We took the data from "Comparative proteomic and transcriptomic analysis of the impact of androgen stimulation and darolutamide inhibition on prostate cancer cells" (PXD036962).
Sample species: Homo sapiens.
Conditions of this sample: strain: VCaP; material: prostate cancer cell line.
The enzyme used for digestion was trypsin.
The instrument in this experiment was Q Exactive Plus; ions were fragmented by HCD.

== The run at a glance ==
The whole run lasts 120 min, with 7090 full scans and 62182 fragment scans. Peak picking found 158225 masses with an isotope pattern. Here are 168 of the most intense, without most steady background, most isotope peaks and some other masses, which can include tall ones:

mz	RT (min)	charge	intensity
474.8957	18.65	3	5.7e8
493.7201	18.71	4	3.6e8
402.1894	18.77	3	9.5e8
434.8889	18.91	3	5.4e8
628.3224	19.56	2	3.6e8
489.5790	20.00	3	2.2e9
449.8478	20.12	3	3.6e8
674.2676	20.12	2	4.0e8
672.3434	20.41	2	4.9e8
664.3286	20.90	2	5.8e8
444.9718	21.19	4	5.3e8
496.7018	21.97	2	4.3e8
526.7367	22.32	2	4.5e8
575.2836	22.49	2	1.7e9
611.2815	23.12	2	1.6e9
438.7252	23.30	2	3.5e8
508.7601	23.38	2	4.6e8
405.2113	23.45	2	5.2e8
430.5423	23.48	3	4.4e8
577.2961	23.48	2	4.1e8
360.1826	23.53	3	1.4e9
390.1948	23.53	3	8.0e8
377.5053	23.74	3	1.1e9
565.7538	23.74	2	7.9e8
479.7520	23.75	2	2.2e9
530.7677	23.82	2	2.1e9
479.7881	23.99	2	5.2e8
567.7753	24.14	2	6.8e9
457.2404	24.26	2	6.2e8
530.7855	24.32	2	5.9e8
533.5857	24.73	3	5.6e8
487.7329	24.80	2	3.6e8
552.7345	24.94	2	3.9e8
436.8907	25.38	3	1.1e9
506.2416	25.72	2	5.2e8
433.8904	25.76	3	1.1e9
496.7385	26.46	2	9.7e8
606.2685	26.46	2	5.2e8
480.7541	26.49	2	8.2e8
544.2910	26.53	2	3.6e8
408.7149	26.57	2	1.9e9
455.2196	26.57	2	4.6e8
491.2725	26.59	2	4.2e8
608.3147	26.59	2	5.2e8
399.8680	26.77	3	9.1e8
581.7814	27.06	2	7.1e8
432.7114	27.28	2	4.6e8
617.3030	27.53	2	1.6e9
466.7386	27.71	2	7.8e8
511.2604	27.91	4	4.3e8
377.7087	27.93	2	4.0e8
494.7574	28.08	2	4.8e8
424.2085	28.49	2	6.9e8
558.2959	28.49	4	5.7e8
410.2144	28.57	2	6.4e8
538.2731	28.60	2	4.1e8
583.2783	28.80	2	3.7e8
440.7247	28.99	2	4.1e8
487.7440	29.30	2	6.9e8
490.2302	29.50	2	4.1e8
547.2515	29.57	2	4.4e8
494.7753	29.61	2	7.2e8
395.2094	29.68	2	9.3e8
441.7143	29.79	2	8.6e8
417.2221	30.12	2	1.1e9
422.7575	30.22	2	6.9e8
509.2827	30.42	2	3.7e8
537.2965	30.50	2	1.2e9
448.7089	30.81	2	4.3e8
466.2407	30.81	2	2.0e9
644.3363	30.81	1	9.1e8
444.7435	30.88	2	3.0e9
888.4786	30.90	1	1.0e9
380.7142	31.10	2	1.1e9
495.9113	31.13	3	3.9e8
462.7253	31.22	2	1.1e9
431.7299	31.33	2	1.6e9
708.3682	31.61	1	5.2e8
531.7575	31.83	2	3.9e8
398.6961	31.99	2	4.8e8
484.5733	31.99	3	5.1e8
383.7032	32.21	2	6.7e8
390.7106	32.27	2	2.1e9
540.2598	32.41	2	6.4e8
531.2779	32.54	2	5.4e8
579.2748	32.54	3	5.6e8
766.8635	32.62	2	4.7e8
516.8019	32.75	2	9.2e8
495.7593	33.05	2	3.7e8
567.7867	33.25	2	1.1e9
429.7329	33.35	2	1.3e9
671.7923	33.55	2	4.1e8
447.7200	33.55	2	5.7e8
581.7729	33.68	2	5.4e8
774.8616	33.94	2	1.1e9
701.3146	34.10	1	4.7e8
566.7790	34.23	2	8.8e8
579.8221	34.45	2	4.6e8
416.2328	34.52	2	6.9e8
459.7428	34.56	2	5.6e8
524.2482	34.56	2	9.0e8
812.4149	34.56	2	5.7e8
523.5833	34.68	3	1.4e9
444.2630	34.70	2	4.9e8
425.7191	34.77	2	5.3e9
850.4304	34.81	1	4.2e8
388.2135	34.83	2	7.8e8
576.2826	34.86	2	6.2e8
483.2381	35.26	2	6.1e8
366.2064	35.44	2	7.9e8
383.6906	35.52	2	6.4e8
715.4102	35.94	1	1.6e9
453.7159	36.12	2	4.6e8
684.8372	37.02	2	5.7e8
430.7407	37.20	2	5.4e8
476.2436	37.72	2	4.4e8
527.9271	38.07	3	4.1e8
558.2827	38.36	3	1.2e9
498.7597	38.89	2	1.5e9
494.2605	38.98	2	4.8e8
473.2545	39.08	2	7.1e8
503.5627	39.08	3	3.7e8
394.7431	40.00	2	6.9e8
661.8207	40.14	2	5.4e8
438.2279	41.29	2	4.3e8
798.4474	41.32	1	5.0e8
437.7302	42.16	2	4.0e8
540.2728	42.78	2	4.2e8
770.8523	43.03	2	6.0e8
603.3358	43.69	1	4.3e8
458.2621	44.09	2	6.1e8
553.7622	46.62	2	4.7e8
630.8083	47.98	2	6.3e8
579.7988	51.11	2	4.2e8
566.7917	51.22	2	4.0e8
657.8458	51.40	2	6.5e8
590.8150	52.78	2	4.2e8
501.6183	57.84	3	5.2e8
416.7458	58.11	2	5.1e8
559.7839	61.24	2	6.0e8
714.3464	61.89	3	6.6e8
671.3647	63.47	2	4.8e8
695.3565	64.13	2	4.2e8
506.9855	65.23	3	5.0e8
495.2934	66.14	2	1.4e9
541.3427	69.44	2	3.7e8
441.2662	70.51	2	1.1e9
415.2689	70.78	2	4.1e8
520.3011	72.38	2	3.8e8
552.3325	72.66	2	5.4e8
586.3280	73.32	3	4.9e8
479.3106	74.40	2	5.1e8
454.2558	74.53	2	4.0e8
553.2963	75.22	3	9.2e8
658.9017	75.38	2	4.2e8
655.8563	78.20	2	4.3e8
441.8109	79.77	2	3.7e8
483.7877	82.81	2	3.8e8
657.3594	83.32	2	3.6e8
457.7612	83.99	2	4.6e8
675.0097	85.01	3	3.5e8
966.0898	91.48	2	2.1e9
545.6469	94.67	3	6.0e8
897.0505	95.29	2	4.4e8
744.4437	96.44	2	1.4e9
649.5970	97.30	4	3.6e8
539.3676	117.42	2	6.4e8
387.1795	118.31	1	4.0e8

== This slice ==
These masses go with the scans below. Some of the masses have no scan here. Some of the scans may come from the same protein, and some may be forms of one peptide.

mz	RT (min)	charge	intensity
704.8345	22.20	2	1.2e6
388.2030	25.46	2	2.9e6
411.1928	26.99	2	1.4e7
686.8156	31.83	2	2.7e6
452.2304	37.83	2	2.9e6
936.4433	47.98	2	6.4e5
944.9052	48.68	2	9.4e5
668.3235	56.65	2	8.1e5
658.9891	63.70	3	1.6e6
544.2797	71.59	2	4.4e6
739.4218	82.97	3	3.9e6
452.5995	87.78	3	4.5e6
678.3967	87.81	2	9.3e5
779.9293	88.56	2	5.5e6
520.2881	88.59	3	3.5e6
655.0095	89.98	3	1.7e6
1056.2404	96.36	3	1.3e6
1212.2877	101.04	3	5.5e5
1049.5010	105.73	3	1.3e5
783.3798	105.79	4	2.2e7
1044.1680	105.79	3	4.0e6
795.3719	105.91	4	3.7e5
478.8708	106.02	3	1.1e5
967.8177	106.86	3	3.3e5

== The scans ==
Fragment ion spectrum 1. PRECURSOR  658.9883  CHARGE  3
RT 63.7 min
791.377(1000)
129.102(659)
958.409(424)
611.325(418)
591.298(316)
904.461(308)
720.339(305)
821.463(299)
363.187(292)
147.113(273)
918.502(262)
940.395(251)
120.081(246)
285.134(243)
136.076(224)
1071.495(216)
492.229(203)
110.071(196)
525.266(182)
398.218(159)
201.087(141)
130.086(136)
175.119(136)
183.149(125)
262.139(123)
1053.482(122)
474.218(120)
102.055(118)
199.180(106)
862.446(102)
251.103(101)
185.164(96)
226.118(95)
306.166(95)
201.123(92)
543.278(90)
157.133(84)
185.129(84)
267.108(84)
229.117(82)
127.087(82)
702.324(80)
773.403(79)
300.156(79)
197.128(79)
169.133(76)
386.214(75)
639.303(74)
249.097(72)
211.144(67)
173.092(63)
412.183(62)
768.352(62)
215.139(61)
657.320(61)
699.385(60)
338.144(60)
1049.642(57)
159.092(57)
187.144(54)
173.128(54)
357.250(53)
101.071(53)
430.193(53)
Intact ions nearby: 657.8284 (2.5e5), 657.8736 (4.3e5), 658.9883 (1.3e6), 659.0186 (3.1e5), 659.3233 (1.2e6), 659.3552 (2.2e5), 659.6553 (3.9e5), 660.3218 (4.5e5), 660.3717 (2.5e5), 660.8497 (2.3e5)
Fragment annotation: y1 +K = 147.113 | y2 +D = 262.139 | y3 +T = 363.187 | y4 +E = 492.229 | y5 +V = 591.298 | y6 +E = 720.339 | y7 +A = 791.377 | y8 +I = 904.461 | b4 = 430.193 | b5 +I = 543.278 | b6 +N = 657.320 | b9 +EGD = 958.409 | b10 +L = 1071.495 | y1-H2O = 129.102 | y1-NH3 = 130.086 | y3-H2O++ = 173.092 | y4-H2O = 474.218 | y6-H2O = 702.324 | b4-H2O = 412.183 | b5-H2O = 525.266 | b6-H2O = 639.303 | b7-H2O = 768.352 | b9-H2O = 940.395 | b10-H2O = 1053.482 | a1 = 102.055 | internal IA-CO = 157.133 | internal IA = 185.129 | internal AE = 201.087 | internal DL-CO = 201.123 | internal DL = 229.117 | internal AEV = 300.156
Candidate peptides:
1) EGDKINEGDLIAEVETDK	99%
Protein: Dihydrolipoyllysine-residue acetyltransferase component of pyruvate dehydrogenase complex, mitochondrial (DLAT, P10515)

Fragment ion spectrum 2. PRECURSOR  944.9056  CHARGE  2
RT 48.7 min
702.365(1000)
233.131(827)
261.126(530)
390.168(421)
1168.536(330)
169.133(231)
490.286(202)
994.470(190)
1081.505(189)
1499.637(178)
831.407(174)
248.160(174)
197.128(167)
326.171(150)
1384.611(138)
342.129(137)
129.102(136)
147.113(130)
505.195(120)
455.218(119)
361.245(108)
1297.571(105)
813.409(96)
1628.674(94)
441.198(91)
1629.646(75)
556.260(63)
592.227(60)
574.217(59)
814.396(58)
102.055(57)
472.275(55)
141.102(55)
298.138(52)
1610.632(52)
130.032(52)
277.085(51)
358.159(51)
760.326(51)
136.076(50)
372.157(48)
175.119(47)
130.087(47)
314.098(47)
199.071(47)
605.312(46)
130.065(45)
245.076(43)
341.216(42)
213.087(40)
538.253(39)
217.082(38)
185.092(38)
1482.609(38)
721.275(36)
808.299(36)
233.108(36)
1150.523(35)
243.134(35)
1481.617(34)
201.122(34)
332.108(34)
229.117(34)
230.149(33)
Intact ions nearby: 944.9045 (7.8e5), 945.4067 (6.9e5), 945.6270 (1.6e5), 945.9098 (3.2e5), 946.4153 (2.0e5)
Fragment annotation: y1 +K = 147.113 | y2 +T = 248.160 | y3 +L = 361.245 | y4 +E = 490.286 | y5 +D = 605.312 | y6 +P = 702.365 | y7 +E = 831.407 | y8 +Y = 994.470 | y9 +S = 1081.505 | y10 +S = 1168.536 | y11 +E = 1297.571 | y12 +S = 1384.611 | y13 +D = 1499.637 | y14 +E = 1628.674 | b2 +M(+15.99)L = 261.126 | b3 +E = 390.168 | b4 +D = 505.195 | b5 +S = 592.227 | b6 +E = 721.275 | b7 +S = 808.299 | y1-H2O = 129.102 | y1-NH3 = 130.087 | y2-H2O = 230.149 | y4-H2O = 472.275 | y10-H2O = 1150.523 | y13-H2O = 1481.617 | y13-NH3 = 1482.609 | b2-CH4SO = 197.128 | b3-CH4SO = 326.171 | b3-H2O = 372.157 | b4-CH4SO = 441.198 | b5-H2O = 574.217 | a2 = 233.131 | internal PD-CO = 185.092 | internal SE-H2O = 199.071 | internal PD = 213.087 | internal SE = 217.082 | internal LE = 243.134 | internal ED = 245.076 | internal EDS-H2O = 314.098 | internal EDS = 332.108 | internal EPD = 342.129 | internal LED = 358.159 | internal PDELT = 556.260 | Imm-E = 102.055 | Imm-Y = 136.076
Candidate peptides:
1) M(+15.99)LEDSESSYEPDELTK	99%
Protein: Neogenin (NEO1, Q92859)

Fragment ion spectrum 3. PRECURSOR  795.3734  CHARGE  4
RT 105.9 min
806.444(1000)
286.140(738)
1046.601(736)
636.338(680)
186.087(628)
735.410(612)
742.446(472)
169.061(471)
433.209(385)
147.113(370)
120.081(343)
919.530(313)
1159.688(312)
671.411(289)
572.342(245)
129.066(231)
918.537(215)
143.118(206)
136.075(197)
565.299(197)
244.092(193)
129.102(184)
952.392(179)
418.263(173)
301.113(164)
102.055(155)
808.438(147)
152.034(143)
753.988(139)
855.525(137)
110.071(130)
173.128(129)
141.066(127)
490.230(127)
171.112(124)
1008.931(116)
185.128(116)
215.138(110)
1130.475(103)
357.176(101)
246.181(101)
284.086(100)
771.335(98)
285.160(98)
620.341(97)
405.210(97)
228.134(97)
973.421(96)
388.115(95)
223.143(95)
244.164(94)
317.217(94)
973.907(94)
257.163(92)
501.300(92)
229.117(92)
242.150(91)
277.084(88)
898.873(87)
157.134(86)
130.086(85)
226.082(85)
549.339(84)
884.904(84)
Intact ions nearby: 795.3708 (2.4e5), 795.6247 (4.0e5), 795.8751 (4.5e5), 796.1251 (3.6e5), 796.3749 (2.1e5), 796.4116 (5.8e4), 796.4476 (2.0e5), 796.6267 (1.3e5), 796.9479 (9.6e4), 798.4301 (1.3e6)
Fragment annotation: y1 +K = 147.113 | y2 +V = 246.181 | y3 +A = 317.217 | y4 +T = 418.263 | y5 +M(+15.99) = 565.299 | y6 +A = 636.338 | y7 +V = 735.410 | y8 +A = 806.444 | y9 +L = 919.530 | b2 +GQ = 186.087 | b3 +D = 301.113 | b16++ = 952.392 | b17++ +I = 1008.931 | b19++ +NE = 1130.475 | b19+++ = 753.988 | y1-H2O = 129.102 | y1-NH3 = 130.086 | y5-CH4SO = 501.300 | y6-CH4SO = 572.342 | y7-CH4SO = 671.411 | y8-CH4SO = 742.446 | y9-CH4SO = 855.525 | b2-NH3 = 169.061 | b3-NH3 = 284.086 | internal AV-CO = 143.118 | internal LA-CO = 157.134 | internal AV = 171.112 | internal LA = 185.128 | internal IN = 228.134 | internal AVA = 242.150 | internal QD = 244.092 | internal INE = 357.176 | Imm-E = 102.055 | Imm-H = 110.071
Candidate peptides:
1) GQDMETEAHQNKLEEM(+31.99)INELAVAM(+15.99)TAVK	25%
2) GQDM(+31.99)ETEAHQNKLEEMINELAVAM(+15.99)TAVK	10%
3) anything else	65%
Protein: Transmembrane emp24 domain-containing protein 2 (TMED2, Q15363), if the peptide is right

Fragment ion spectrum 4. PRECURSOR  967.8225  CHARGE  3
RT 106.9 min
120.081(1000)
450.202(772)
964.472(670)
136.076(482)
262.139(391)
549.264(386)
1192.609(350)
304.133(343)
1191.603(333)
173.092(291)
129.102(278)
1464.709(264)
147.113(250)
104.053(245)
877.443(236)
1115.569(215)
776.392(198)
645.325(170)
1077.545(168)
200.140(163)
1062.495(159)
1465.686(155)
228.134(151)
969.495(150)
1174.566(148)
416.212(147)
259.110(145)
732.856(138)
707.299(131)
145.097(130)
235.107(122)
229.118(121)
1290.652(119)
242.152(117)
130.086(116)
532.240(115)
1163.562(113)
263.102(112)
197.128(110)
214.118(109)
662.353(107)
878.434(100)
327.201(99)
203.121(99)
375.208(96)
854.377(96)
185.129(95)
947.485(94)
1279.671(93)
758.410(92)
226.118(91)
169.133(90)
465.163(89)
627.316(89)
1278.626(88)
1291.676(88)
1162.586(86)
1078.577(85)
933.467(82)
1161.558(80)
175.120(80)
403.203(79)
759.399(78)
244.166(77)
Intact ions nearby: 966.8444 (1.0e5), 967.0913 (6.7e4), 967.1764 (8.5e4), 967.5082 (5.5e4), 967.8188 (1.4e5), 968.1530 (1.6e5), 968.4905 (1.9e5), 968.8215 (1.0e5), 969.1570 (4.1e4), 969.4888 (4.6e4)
Fragment annotation: y1 +K = 147.113 | y2 +D = 262.139 | y4 +GM = 450.202 | y5 +V = 549.264 | y6 +L = 662.353 | y7 +N = 776.392 | y8 +T = 877.443 | y9 +S = 964.472 | y10 +L = 1077.545 | y11 +N = 1191.603 | y12 +V = 1290.652 | b2 +TA = 173.092 | b3 +M = 304.133 | b4 +V = 403.203 | b5 +E = 532.240 | b6 +L = 645.325 | b7 +I = 758.410 | b10 +NKD = 1115.569 | b11 +Y = 1278.626 | b13 +AD = 1464.709 | b13++ = 732.856 | b17++ = 969.495 | y1-H2O = 129.102 | y1-NH3 = 130.086 | y11-NH3 = 1174.566 | b6-H2O = 627.316 | a2 = 145.097 | a4 = 375.208 | internal IN-CO = 200.140 | internal VN = 214.118 | internal IN = 228.134 | internal VE = 229.118 | internal YA = 235.107 | internal DF = 263.102 | internal VNL = 327.201 | internal NLST = 416.212 | internal DYAD = 465.163 | Imm-M = 104.053 | Imm-F = 120.081 | Imm-Y = 136.076 | y11 isotope = 1192.609
Candidate peptides:
1) TAMVELINKDYADFVNLSTNLVGMDK	99%
Protein: Conserved oligomeric Golgi complex subunit 2 (COG2, Q14746)

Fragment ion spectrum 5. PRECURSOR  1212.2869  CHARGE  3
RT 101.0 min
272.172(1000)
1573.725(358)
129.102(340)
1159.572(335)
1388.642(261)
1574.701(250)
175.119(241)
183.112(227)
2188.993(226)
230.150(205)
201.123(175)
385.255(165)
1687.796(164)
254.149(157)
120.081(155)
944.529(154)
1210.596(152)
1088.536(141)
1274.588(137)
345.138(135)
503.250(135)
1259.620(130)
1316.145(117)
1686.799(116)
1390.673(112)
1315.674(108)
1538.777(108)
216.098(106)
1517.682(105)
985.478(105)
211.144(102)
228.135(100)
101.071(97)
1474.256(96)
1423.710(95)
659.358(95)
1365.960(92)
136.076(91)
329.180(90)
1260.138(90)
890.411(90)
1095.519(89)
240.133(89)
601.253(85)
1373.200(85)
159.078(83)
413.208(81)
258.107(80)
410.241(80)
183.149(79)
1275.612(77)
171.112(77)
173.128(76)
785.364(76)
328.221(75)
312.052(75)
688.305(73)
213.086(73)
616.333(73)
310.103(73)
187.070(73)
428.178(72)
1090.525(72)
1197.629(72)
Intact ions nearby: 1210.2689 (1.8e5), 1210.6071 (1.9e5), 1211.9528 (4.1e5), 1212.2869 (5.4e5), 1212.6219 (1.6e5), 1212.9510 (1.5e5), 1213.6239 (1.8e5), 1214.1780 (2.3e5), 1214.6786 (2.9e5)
Fragment annotation: y1 +R = 175.119 | y2 +P = 272.172 | y3 +L = 385.255 | y12 = 1390.673 | y21++ = 1210.596 | y22++ +V = 1260.138 | y24++ +LL = 1373.200 | y26++ +TT = 1474.256 | y27++ +E = 1538.777 | b2 +LS = 201.123 | b4 +AG = 329.180 | b7 +ETE = 688.305 | b9 +TT = 890.411 | b2-H2O = 183.112 | b3-H2O = 254.149 | b10-H2O = 985.478 | b12-H2O = 1197.629 | b25-H2O++ = 1315.674 | b25-NH3++ = 1316.145 | a2 = 173.128 | internal SAG = 216.098 | internal AGE = 258.107 | internal TLL = 328.221 | internal SAGE = 345.138 | internal PLYE = 503.250 | internal PLYEL = 616.333 | Imm-Q = 101.071 | Imm-Y = 136.076
Candidate peptides:
1) LSAGETETTLLVTKPLYELGQNDACLSLCWLPR	90%
Protein: GATOR2 complex protein MIOS (MIOS, Q9NXC5)

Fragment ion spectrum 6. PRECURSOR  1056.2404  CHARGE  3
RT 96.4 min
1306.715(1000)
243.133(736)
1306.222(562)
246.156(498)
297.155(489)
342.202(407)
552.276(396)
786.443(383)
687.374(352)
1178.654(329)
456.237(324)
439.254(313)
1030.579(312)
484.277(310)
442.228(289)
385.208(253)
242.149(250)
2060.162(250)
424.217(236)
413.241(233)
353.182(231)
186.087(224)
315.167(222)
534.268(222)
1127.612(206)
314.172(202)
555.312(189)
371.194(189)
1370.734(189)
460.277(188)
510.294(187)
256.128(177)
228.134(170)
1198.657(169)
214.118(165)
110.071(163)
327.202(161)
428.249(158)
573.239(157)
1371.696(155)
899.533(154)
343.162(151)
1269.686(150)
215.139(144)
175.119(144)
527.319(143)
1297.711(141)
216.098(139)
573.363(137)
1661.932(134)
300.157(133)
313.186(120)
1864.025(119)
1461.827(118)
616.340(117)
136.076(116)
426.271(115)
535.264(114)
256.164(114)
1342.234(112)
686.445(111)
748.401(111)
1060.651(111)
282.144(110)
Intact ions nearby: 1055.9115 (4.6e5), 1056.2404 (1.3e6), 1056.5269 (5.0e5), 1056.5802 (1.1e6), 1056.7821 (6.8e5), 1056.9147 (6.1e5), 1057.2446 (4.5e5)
Fragment annotation: y4 = 460.277 | y5 +L = 573.363 | y6 +L = 686.445 | y9 +FQV = 1060.651 | y13 = 1461.827 | y15 +SL = 1661.932 | y17 +AM = 1864.025 | y19 +PV = 2060.162 | y19++ = 1030.579 | y22++ +PAQ = 1178.654 | y25++ +PGT = 1306.222 | b2 +LE = 243.133 | b3 +V = 342.202 | b4 +A = 413.241 | b5 +A = 484.277 | b6 +A = 555.312 | y25-NH3++ = 1297.711 | a2 = 215.139 | a6 = 527.319 | internal AAA = 214.118 | internal VAA = 242.149 | internal PGT = 256.128 | internal EVA-H2O = 282.144 | internal PAQ = 297.155 | internal EVA = 300.157 | internal VAAA = 313.186 | internal LAE = 314.172 | internal ADK = 315.167 | internal PGTP = 353.182 | internal EVAA = 371.194 | internal PGTPA = 424.217 | internal PGTPAQ = 552.276 | y25++ isotope = 1306.715
Candidate peptides:
1) LEVAAAPGTPAQPVAMSLSADKFQVLLAELK picked at isotope +1	80%
2) anything else	20%
Protein: COMM domain-containing protein 4 (COMMD4, Q9H0A8), if the peptide is right

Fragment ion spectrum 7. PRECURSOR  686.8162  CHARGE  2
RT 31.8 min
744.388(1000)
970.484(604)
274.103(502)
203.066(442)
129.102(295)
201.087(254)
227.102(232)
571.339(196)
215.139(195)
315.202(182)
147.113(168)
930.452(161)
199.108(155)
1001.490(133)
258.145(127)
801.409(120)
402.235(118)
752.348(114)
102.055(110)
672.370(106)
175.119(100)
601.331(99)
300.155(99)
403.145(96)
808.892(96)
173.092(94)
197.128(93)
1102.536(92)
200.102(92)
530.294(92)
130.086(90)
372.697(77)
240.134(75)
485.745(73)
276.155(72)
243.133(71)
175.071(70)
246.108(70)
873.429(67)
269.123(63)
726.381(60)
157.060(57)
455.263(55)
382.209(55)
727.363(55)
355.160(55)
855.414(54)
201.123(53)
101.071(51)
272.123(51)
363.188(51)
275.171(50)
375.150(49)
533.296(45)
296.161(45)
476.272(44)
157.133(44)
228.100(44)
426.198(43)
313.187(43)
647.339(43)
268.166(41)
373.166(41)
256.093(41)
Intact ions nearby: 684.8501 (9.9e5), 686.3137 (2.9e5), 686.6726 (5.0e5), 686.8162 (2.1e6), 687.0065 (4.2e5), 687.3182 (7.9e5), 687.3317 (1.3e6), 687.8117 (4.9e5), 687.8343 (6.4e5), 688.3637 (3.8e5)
Fragment annotation: y1 +K = 147.113 | y2 +E = 276.155 | y3 +S = 363.188 | y4 +L = 476.272 | y6 +GN = 647.339 | y7 +P = 744.388 | y7++ = 372.697 | y8 +E = 873.429 | y9 +P = 970.484 | y9++ = 485.745 | b2 +SD = 203.066 | b3 +A = 274.103 | b4 +E = 403.145 | y1-H2O = 129.102 | y1-NH3 = 130.086 | y2-H2O = 258.145 | y7-H2O = 726.381 | y7-NH3 = 727.363 | y8-H2O = 855.414 | b3-H2O = 256.093 | a2 = 175.071 | a3 = 246.108 | a4 = 375.150 | internal AE-CO = 173.092 | internal EP-CO = 199.108 | internal AE = 201.087 | internal LS = 201.123 | internal EP = 227.102 | internal PGN = 269.123 | internal PGNL = 382.209 | Imm-E = 102.055
Candidate peptides:
1) SDAEPEPGNLSEK	99%
Protein: Signal-induced proliferation-associated protein 1 (SIPA1, Q96FS4)
Likely co-fragmented peptide: GDVTAEEAAGASPAK/2 at m/z 687.33, with b3 = 272.123 | y3 = 315.202 | y4 = 402.235 | y6 = 530.294 | y7 = 601.331 | y8 = 672.370 | y9 = 801.409 | y10 = 930.452 | y11 = 1001.490 | y12 = 1102.536

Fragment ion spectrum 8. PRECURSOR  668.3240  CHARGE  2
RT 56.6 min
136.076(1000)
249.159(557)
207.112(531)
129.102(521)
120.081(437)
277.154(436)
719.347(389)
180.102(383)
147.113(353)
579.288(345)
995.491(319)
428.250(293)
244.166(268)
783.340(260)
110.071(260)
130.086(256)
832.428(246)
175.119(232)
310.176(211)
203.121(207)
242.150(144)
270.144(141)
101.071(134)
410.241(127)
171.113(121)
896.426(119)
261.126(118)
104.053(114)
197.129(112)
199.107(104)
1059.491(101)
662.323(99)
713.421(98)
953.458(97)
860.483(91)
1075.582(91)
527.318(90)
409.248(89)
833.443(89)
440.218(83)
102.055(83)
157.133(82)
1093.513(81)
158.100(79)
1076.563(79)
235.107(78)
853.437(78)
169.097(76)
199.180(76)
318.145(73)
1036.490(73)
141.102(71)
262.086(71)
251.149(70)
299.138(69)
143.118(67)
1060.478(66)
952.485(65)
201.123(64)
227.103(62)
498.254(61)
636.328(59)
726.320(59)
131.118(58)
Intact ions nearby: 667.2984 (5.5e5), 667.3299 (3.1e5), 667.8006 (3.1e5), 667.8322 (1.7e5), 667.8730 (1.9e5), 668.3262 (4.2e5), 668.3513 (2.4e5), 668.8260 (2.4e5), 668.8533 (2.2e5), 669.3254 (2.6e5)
Fragment annotation: y1 +R = 175.119 | y5 = 579.288 | y6 +M(+15.99) = 726.320 | y7 +G = 783.340 | y8 +L = 896.426 | y9 +Y = 1059.491 | b2 +LY = 277.154 | b3 +Y = 440.218 | y6-CH4SO = 662.323 | y7-CH4SO = 719.347 | y8-CH4SO = 832.428 | y9-CH4SO = 995.491 | a2 = 249.159 | precursor-CH4SO++ = 636.328 | internal LGM(+15.99) = 318.145 | Imm-M = 104.053 | Imm-Y = 136.076
Candidate peptides:
1) LYYLGM(+15.99)PYGSR	99%
Protein: Dipeptidyl peptidase 9 (DPP9, Q86TI2)
Likely co-fragmented peptide: IM(+15.99)NTFSVVPSPK/2 at m/z 668.35, with y1 = 147.113 | y2 = 244.166 | b2 = 261.126 | y4 = 428.250 | y5 = 527.318 | y7 = 713.421 | y8 = 860.483 | y10 = 1075.582

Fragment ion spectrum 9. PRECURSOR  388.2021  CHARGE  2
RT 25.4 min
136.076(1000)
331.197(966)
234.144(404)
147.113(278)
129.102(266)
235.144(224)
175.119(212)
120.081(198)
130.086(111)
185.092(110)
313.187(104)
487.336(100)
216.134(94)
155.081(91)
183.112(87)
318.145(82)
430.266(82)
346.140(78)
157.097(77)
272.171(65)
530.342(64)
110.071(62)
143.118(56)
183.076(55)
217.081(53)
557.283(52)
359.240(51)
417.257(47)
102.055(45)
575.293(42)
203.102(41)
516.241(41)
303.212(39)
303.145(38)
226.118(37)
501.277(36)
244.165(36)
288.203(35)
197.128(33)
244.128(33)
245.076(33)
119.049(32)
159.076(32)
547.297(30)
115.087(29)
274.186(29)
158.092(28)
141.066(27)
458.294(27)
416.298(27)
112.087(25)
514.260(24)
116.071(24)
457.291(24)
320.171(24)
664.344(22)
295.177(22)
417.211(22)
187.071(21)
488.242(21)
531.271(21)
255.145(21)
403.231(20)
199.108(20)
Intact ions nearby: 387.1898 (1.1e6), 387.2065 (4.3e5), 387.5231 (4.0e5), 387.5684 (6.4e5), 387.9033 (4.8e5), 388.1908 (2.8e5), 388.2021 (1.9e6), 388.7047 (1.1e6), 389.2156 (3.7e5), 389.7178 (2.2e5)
Fragment annotation: y1 +K = 147.113 | y2 +P = 244.165 | y3 +S = 331.197 | b2 +GV = 157.097 | b3 +S = 244.128 | y1-NH3 = 130.086 | y3-H2O = 313.187 | y5-H2O = 514.260 | b3-H2O = 226.118 | a2 = 129.102 | a3 = 216.134
Candidate peptides:
1) GVSSNSPK	60%
2) anything else	40%

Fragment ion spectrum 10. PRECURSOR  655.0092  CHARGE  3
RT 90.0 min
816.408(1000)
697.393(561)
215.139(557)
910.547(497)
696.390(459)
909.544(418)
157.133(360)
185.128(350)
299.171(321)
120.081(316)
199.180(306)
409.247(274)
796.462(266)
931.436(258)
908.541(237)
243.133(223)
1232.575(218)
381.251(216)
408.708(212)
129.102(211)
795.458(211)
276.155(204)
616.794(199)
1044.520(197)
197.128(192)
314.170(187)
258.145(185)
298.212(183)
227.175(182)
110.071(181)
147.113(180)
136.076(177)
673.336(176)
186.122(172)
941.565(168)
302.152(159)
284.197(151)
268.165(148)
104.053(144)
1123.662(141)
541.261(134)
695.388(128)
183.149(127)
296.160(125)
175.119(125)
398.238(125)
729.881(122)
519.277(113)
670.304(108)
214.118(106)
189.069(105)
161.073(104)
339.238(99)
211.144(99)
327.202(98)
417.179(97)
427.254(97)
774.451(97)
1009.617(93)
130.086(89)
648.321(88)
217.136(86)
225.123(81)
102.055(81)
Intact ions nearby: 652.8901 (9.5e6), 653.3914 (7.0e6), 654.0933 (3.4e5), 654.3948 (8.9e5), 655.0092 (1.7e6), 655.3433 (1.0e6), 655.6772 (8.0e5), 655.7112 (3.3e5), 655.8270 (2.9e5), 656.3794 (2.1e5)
Fragment annotation: y1 +R = 175.119 | y3++ +FY = 243.133 | y7 = 931.436 | y8 +L = 1044.520 | b7-H2O = 697.393 | precursor-H2O+++ = 648.321 | Imm-M = 104.053 | Imm-F = 120.081 | Imm-Y = 136.076
Candidate peptides:
1) TAQLTSLAMLMLDSFYR picked at isotope +2	30%
2) anything else	70%
Protein: Myotubularin (MTM1, Q13496), if the peptide is right

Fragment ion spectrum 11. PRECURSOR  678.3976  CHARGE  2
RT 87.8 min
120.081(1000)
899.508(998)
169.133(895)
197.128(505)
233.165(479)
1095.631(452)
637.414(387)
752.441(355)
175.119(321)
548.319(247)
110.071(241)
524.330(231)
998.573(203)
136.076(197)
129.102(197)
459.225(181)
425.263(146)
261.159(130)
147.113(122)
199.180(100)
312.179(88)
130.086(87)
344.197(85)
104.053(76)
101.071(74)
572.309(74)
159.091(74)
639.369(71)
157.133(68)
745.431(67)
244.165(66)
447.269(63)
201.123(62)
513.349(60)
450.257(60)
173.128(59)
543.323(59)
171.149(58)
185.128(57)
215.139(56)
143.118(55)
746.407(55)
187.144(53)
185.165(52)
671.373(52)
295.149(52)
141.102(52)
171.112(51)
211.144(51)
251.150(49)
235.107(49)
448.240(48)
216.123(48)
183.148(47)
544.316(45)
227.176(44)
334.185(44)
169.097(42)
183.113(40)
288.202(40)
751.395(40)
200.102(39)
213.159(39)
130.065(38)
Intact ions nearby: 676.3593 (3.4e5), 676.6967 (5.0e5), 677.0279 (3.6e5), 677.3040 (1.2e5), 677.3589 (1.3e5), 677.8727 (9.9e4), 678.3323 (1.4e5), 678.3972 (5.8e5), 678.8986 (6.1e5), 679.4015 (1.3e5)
Fragment annotation: y1 +R = 175.119 | y2 +H = 312.179 | y3 +I = 425.263 | y4 +V = 524.330 | y5 +I = 637.414 | y6 +D = 752.441 | y7 +F = 899.508 | y7++ = 450.257 | y8 +V = 998.573 | y9 +P = 1095.631 | y9++ = 548.319 | b2 +FL = 261.159 | y2-NH3 = 295.149 | a2 = 233.165 | internal PV-CO = 169.133 | internal LP-CO = 183.148 | internal IV-CO = 185.165 | internal PV = 197.128 | internal LP = 211.144 | internal IV = 213.159 | internal IH = 251.150 | internal PVF = 344.197 | internal PVFD = 459.225 | internal PVFDI = 572.309 | internal PVFDIV = 671.373 | Imm-H = 110.071 | Imm-F = 120.081
Candidate peptides:
1) FLPVFDIVIHR	99%
Protein: Mediator of RNA polymerase II transcription subunit 23 (MED23, Q9ULK4)

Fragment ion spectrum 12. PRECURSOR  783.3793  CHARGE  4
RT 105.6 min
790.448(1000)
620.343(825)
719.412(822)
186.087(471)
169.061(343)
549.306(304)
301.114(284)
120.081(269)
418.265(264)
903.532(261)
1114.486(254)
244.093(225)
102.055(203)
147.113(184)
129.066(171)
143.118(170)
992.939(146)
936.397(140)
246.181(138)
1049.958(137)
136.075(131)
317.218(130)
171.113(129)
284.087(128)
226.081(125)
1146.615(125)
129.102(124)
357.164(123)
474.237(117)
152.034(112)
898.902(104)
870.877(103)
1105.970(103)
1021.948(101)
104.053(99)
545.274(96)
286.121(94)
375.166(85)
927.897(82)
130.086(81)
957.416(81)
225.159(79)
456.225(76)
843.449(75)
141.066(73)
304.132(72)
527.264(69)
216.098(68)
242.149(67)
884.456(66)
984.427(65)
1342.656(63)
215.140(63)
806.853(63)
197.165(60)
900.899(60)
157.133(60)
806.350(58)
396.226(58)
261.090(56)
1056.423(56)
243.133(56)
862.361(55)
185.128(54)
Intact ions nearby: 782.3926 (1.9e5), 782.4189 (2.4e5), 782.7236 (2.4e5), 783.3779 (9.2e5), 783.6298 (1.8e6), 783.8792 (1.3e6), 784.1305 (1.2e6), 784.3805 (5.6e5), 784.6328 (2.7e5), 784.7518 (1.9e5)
Fragment annotation: y1 +K = 147.113 | y2 +V = 246.181 | y3 +A = 317.218 | y4 +T = 418.265 | y5 +M = 549.306 | y6 +A = 620.343 | y7 +V = 719.412 | y8 +A = 790.448 | y9 +L = 903.532 | y11 +NE = 1146.615 | b2 +GQ = 186.087 | b3 +D = 301.114 | b14++ = 806.350 | b15++ +E = 870.877 | b16++ +M = 936.397 | b17++ +I = 992.939 | b18++ +N = 1049.958 | b19++ +E = 1114.486 | y1-H2O = 129.102 | y1-NH3 = 130.086 | b2-NH3 = 169.061 | b3-NH3 = 284.087 | b15-NH3++ = 862.361 | b17-NH3++ = 984.427 | b19-NH3++ = 1105.970 | internal AV-CO = 143.118 | internal LA-CO = 157.133 | internal AV = 171.113 | internal LA = 185.128 | internal LE-CO = 215.140 | internal QD-CO = 216.098 | internal AVA = 242.149 | internal LE = 243.133 | internal QD = 244.093 | internal ME = 261.090 | internal AMT-H2O = 286.121 | internal AMT = 304.132 | internal AMTA = 375.166 | Imm-E = 102.055 | Imm-M = 104.053 | b14++ isotope = 806.853
Candidate peptides:
1) GQDMETEAHQNKLEEMINELAVAMTAVK	99%
Protein: Transmembrane emp24 domain-containing protein 2 (TMED2, Q15363)

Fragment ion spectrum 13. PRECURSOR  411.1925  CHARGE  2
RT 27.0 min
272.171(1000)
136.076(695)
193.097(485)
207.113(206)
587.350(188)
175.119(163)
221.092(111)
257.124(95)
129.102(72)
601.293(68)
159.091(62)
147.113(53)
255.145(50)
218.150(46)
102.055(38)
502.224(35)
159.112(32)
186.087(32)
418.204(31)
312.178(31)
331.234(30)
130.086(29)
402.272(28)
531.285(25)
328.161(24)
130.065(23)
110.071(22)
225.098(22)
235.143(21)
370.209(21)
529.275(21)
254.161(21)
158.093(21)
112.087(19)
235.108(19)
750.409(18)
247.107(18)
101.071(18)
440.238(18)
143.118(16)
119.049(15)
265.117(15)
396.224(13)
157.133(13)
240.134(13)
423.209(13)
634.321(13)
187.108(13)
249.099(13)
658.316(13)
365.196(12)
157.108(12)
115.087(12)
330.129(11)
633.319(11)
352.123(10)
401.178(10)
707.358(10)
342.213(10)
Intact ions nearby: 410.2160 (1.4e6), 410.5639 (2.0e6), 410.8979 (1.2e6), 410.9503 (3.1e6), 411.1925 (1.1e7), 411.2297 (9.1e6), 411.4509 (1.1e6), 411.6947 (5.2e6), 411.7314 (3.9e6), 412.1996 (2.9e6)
Fragment annotation: y1 +R = 175.119 | y2 +P = 272.171 | y4 +DD = 502.224 | y5 +V = 601.293 | b2 +GY = 221.092 | y1-H2O = 157.108 | y1-NH3 = 158.093 | y2-H2O = 254.161 | y2-NH3 = 255.145 | a2 = 193.097 | internal VDD = 330.129 | Imm-R-NH3 = 112.087 | Imm-Y = 136.076
Candidate peptides:
1) GYVDDPR	90%
Protein: ADP-ribose pyrophosphatase, mitochondrial (NUDT9, Q9BW91)

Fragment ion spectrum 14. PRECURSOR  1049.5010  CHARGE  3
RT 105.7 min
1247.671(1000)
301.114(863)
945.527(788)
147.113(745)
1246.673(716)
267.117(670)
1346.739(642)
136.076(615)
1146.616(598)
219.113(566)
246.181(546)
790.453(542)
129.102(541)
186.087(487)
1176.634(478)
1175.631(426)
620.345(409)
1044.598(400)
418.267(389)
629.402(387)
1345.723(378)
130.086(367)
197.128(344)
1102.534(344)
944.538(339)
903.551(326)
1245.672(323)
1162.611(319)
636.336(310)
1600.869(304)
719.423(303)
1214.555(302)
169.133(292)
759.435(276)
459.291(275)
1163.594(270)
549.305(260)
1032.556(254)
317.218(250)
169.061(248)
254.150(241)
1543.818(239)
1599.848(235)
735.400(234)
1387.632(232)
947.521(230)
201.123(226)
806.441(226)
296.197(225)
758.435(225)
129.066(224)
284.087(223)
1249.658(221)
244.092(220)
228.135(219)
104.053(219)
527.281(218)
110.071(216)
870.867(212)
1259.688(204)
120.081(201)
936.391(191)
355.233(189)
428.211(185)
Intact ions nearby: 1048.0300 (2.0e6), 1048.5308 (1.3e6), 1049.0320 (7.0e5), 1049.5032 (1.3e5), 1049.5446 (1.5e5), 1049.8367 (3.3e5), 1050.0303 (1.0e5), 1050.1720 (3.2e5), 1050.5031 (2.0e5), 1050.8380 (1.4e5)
Compared with scan 12, the neutral mass is about 15.99 Da heavier. The peaks in common include scan 12's y2, y3, y4, y5, y6, y7, y8 and y11.
Fragment annotation: y1 +K = 147.113 | y2 +V = 246.181 | y3 +A = 317.218 | y4 +T = 418.267 | y5 +M = 549.305 | y6 +A = 620.345 | y7 +V = 719.423 | y8 +A = 790.453 | y11 +NEL = 1146.616 | y12 +I = 1259.688 | b2 +GQ = 186.087 | b3 +D = 301.114 | b15++ = 870.867 | b21++ = 1214.555 | y1-H2O = 129.102 | y1-NH3 = 130.086 | y4-NH3++ = 201.123 | b2-NH3 = 169.061 | b3-NH3 = 284.087 | internal LAVA = 355.233 | internal NELA = 428.211 | Imm-M = 104.053 | Imm-H = 110.071
Candidate peptides:
1) GQDMETEAHQNKLEEM(+15.99)INELAVAMTAVK	95%
Protein: Transmembrane emp24 domain-containing protein 2 (TMED2, Q15363)

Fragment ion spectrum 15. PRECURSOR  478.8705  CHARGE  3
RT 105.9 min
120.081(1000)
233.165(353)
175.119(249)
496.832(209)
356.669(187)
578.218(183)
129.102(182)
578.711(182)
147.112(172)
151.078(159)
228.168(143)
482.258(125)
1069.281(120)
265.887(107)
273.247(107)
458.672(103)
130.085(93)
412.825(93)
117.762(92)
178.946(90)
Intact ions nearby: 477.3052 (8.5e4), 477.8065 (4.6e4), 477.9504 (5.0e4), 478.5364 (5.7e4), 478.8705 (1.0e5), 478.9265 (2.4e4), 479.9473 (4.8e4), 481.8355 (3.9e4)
Fragment annotation: no ion series assigned
Candidate peptides: not identified

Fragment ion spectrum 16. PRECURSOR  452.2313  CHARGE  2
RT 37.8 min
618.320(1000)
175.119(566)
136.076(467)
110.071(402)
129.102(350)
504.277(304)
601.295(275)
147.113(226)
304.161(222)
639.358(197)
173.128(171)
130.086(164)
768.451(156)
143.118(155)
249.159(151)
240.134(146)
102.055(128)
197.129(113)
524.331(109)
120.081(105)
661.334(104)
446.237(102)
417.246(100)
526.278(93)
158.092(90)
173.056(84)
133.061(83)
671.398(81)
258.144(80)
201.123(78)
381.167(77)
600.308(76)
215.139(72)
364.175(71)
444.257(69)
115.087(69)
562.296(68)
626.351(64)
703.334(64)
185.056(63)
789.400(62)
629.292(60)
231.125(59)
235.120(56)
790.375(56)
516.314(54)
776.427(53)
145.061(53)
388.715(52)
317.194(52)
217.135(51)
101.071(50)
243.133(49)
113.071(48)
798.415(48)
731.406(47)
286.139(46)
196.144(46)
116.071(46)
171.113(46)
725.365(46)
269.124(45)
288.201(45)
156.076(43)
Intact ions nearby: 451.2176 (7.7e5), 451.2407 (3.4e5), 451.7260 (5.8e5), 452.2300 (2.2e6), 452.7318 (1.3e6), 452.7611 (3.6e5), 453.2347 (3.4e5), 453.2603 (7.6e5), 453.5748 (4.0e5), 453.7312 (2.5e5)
Fragment annotation: y1 +R = 175.119 | y2 +E = 304.161 | y3 +L = 417.246 | y4 +S = 504.277 | y5 +N = 618.320 | y6 +I = 731.406 | b2 +DG = 173.056 | b3 +I = 286.139 | y1-NH3 = 158.092 | y5-NH3 = 601.295 | a2 = 145.061 | a3 = 258.144 | Imm-E = 102.055
Candidate peptides:
1) DGINSLER	99%
Protein: Lysine-specific demethylase 5B (KDM5B, Q9UGL1)

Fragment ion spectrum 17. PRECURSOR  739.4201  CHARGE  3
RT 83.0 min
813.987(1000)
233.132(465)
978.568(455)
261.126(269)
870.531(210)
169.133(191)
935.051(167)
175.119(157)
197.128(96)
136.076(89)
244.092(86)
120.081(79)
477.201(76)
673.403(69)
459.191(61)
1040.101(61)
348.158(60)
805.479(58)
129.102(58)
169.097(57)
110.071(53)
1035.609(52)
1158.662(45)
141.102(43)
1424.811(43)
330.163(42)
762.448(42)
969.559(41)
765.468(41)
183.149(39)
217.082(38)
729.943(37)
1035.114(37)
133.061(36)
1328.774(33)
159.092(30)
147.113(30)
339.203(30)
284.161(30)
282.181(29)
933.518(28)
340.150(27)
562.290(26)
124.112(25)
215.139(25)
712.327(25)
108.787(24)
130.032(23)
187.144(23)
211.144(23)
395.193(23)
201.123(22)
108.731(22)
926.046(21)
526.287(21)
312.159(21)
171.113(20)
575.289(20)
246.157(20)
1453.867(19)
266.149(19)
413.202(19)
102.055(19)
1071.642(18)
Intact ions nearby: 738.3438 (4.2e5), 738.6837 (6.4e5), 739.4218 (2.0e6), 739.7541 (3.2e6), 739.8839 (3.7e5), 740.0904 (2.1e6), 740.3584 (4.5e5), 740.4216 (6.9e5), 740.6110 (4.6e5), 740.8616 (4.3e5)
Fragment annotation: y1 +R = 175.119 | y6 = 762.448 | y12++ = 673.403 | y13++ +L = 729.943 | y14++ +A = 765.468 | y15++ +P = 813.987 | y16++ +L = 870.531 | y17++ +E = 935.051 | y18++ +S = 978.568 | y19++ +L = 1035.114 | b2 +M(+15.99)L = 261.126 | b3 +S = 348.158 | b4 +E = 477.201 | y10-NH3 = 1158.662 | y12-NH3 = 1328.774 | y15-NH3++ = 805.479 | y17-H2O++ = 926.046 | y18-H2O++ = 969.559 | b2-CH4SO = 197.128 | b3-CH4SO = 284.161 | b4-CH4SO = 413.202 | b4-H2O = 459.191 | b5-CH4SO = 526.287 | a2 = 233.132 | internal PA-CO = 141.102 | internal PA = 169.097 | internal LG = 171.113 | internal LP-CO = 183.149 | internal LS = 201.123 | internal LP = 211.144 | internal SE = 217.082 | internal LPA = 282.181 | internal LSE = 330.163 | internal PALG = 339.203 | Imm-E = 102.055 | Imm-Y = 136.076 | y19++ isotope = 1035.609
Candidate peptides:
1) M(+15.99)LSELPALGISGIRPTYILR	99%
Protein: Ribosomal biogenesis protein LAS1L (LAS1L, Q9Y4W2)

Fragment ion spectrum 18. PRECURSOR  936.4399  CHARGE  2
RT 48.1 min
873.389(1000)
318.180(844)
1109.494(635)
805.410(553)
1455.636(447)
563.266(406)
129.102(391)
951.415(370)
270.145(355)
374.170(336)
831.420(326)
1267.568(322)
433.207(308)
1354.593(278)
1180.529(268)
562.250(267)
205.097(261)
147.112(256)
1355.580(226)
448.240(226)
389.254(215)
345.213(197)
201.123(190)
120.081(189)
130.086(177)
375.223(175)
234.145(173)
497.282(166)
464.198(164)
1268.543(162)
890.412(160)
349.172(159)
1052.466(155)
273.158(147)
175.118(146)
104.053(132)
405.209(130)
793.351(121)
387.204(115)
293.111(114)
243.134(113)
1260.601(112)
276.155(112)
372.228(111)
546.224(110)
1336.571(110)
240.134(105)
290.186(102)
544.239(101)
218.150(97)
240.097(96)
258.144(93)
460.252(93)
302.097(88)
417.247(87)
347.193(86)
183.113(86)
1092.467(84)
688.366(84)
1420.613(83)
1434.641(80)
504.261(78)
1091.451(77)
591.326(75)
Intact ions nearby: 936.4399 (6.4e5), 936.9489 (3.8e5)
Fragment annotation: y1 +K = 147.112 | y2 +A = 218.150 | y3 +E = 347.193 | y4 +T = 448.240 | y5 +D = 563.266 | y7 +TE = 793.351 | y9 +GT = 951.415 | y10 +T = 1052.466 | y11 +G = 1109.494 | y12 +A = 1180.529 | y13 +S = 1267.568 | y14 +S = 1354.593 | y15 +T = 1455.636 | b2 +FG = 205.097 | b3 +I = 318.180 | b4 +V = 417.247 | y1-H2O = 129.102 | y1-NH3 = 130.086 | y2-NH3 = 201.123 | y11-NH3 = 1092.467 | y14-H2O = 1336.571 | a3 = 290.186 | a4 = 389.254 | Imm-F = 120.081
Candidate peptides:
1) FGIVTSSAGTGTTEDTEAK	90%
Protein: SAP domain-containing ribonucleoprotein (SARNP, P82979)

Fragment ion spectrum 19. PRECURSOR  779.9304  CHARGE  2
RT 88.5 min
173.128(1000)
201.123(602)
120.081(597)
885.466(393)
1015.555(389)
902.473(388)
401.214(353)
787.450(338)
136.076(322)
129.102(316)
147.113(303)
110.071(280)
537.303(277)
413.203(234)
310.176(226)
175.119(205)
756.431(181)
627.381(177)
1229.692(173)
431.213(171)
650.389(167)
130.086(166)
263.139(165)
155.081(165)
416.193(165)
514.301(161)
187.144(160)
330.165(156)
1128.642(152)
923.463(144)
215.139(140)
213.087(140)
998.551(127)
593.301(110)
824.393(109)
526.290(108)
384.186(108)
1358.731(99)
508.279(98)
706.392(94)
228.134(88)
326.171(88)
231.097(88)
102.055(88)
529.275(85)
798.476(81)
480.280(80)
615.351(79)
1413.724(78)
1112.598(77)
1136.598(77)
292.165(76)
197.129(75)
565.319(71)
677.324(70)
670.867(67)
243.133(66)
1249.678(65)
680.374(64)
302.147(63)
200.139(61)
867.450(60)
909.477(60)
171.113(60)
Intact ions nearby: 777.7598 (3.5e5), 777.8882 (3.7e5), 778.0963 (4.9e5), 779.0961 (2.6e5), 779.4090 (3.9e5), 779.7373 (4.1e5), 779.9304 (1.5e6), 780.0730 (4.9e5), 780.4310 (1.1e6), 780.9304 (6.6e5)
Fragment annotation: y1 +K = 147.113 | y2 +Y = 310.176 | y4 +GL = 480.280 | y5 +G = 537.303 | y6 +L = 650.389 | y7 +H = 787.450 | y8 +D = 902.473 | y9 +L = 1015.555 | y9++ = 508.279 | y10 +L = 1128.642 | y11 +T = 1229.692 | y11++ = 615.351 | y12 +E = 1358.731 | b2 +SL = 201.123 | b3 +E = 330.165 | b4 +T = 431.213 | b8 = 909.477 | b11 +LGG = 1136.598 | b12 +L = 1249.678 | y1-H2O = 129.102 | y1-NH3 = 130.086 | y2-H2O = 292.165 | y12-H2O++ = 670.867 | b4-H2O = 413.203 | b5-H2O = 526.290 | a2 = 173.128 | internal LG = 171.113 | internal TL-CO = 187.144 | internal TL-H2O = 197.129 | internal ET-H2O = 213.087 | internal TL = 215.139 | internal LGG = 228.134 | internal ET = 231.097 | internal LE = 243.133 | Imm-E = 102.055 | Imm-H = 110.071 | Imm-Y = 136.076
Candidate peptides:
1) SLETLLDHLGGLYK	99%
Protein: Mediator of RNA polymerase II transcription subunit 23 (MED23, Q9ULK4)

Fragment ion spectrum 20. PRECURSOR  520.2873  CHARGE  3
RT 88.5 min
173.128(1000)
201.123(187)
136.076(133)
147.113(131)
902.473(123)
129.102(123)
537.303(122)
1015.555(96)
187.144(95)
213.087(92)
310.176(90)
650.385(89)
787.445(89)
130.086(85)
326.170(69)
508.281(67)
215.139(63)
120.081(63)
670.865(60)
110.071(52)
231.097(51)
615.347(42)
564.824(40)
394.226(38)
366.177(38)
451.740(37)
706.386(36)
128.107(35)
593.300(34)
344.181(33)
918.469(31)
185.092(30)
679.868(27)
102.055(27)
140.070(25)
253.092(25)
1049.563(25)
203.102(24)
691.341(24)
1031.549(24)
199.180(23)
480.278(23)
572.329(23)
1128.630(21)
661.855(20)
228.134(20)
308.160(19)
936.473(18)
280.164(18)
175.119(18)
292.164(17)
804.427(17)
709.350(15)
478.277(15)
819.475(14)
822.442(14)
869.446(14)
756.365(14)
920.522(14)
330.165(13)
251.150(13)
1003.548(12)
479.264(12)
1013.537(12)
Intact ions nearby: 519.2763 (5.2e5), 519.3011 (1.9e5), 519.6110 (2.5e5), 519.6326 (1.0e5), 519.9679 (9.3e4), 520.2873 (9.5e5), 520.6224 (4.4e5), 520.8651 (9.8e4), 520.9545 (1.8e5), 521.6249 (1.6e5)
Same neutral mass as scan 19, in a different charge state and at about the same time. Shared peaks include scan 19's y5, y6, y7, y8, y9, y9++, y10 and y11++.
Fragment annotation: y1 +K = 147.113 | y2 +Y = 310.176 | y4 +GL = 480.278 | y5 +G = 537.303 | y6 +L = 650.385 | y7 +H = 787.445 | y7++ = 394.226 | y8 +D = 902.473 | y8++ = 451.740 | y9 +L = 1015.555 | y9++ = 508.281 | y10 +L = 1128.630 | y10++ = 564.824 | y11++ +T = 615.347 | y12++ +E = 679.868 | b2 +SL = 201.123 | b3 +E = 330.165 | y1-H2O = 129.102 | y1-NH3 = 130.086 | y2-H2O = 292.164 | y12-H2O++ = 670.865 | a2 = 173.128 | internal TL-CO = 187.144 | internal ET-CO = 203.102 | internal ET-H2O = 213.087 | internal TL = 215.139 | internal LGG = 228.134 | internal ET = 231.097 | internal HL = 251.150 | internal DH = 253.092 | internal LET-H2O = 326.170 | internal LET = 344.181 | internal LDH = 366.177 | Imm-E = 102.055 | Imm-H = 110.071 | Imm-Y = 136.076
Candidate peptides:
1) SLETLLDHLGGLYK	99%
Protein: Mediator of RNA polymerase II transcription subunit 23 (MED23, Q9ULK4)

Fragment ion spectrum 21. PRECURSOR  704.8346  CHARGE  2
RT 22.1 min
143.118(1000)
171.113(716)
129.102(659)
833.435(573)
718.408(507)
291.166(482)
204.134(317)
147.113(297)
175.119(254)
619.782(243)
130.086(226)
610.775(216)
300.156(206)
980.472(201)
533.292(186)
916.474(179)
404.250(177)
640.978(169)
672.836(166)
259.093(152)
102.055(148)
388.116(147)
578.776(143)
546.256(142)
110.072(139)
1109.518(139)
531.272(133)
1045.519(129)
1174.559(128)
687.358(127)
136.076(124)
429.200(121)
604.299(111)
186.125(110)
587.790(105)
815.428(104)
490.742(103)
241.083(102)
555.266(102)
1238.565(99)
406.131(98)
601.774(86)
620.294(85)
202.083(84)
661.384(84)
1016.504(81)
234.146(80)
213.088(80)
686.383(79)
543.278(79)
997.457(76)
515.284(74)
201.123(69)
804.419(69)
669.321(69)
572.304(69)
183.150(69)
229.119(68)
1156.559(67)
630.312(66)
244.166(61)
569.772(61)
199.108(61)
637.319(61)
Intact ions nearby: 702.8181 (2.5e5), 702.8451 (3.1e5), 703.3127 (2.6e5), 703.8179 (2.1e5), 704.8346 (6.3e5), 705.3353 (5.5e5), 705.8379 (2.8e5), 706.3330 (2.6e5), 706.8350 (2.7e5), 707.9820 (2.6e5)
Fragment annotation: y1 +K = 147.113 | y2 +G = 204.134 | y3 +S = 291.166 | y4 +I = 404.250 | y5 +E = 533.292 | y6 +K = 661.384 | y7 +G = 718.408 | y8 +N(+0.98) = 833.435 | y9 +M(+15.99) = 980.472 | y9++ = 490.742 | y10 +E = 1109.518 | y10++ = 555.266 | y11 +E = 1238.565 | y11++ = 619.782 | y12++ +V = 669.321 | b2 +AV = 171.113 | b3 +E = 300.156 | b4 +E = 429.200 | y1-H2O = 129.102 | y1-NH3 = 130.086 | y2-H2O = 186.125 | y5-H2O = 515.284 | y8-H2O = 815.428 | y9-CH4SO = 916.474 | y10-CH4SO = 1045.519 | y10-H2O++ = 546.256 | y11-CH4SO = 1174.559 | y11-H2O++ = 610.775 | y12-CH4SO++ = 637.319 | a2 = 143.118 | precursor-CH4SO++ = 672.836 | internal IS = 201.123 | internal VE = 229.119 | internal EE-H2O = 241.083 | internal EE = 259.093 | internal EEM(+15.99)-H2O = 388.116 | internal EEM(+15.99) = 406.131 | Imm-E = 102.055
Candidate peptides:
1) AVEEM(+15.99)N(+0.98)GKEISGK	99%
Protein: Polyadenylate-binding protein 4 (PABPC4, Q13310)

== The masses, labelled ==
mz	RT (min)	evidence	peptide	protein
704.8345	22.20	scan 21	AVEEM(+15.99)N(+0.98)GKEISGK	PABPC4
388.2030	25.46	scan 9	GVSSNSPK (uncertain)	-
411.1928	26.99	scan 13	GYVDDPR	NUDT9
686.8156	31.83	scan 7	SDAEPEPGNLSEK	SIPA1
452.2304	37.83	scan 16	DGINSLER	KDM5B
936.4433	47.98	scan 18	FGIVTSSAGTGTTEDTEAK	SARNP
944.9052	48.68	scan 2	M(+15.99)LEDSESSYEPDELTK	NEO1
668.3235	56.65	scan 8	LYYLGM(+15.99)PYGSR	DPP9
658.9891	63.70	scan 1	EGDKINEGDLIAEVETDK	DLAT
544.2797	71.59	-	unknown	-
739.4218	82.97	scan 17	M(+15.99)LSELPALGISGIRPTYILR	LAS1L
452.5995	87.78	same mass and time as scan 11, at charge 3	FLPVFDIVIHR	MED23
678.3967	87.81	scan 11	FLPVFDIVIHR	MED23
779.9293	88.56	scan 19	SLETLLDHLGGLYK	MED23
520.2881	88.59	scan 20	SLETLLDHLGGLYK	MED23
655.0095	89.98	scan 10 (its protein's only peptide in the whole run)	TAQLTSLAMLMLDSFYR picked at isotope +2 (only a guess)	MTM1, if the peptide is right (rests on one peptide)
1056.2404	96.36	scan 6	LEVAAAPGTPAQPVAMSLSADKFQVLLAELK picked at isotope +1 (uncertain)	COMMD4, if the peptide is right
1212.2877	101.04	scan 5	LSAGETETTLLVTKPLYELGQNDACLSLCWLPR	MIOS
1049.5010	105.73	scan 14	GQDMETEAHQNKLEEM(+15.99)INELAVAMTAVK	TMED2
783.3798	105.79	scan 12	GQDMETEAHQNKLEEMINELAVAMTAVK	TMED2
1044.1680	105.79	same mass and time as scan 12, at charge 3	GQDMETEAHQNKLEEMINELAVAMTAVK	TMED2
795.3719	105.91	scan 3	GQDMETEAHQNKLEEM(+31.99)INELAVAM(+15.99)TAVK (only a guess)	TMED2, if the peptide is right
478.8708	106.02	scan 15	unknown	-
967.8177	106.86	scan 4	TAMVELINKDYADFVNLSTNLVGMDK	COG2

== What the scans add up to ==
- Scans 11, 19 and 20: 2 peptides of Mediator of RNA polymerase II transcription subunit 23 (MED23, Q9ULK4). These scans cover residues 963-973 and 983-996 of its 1368 residues.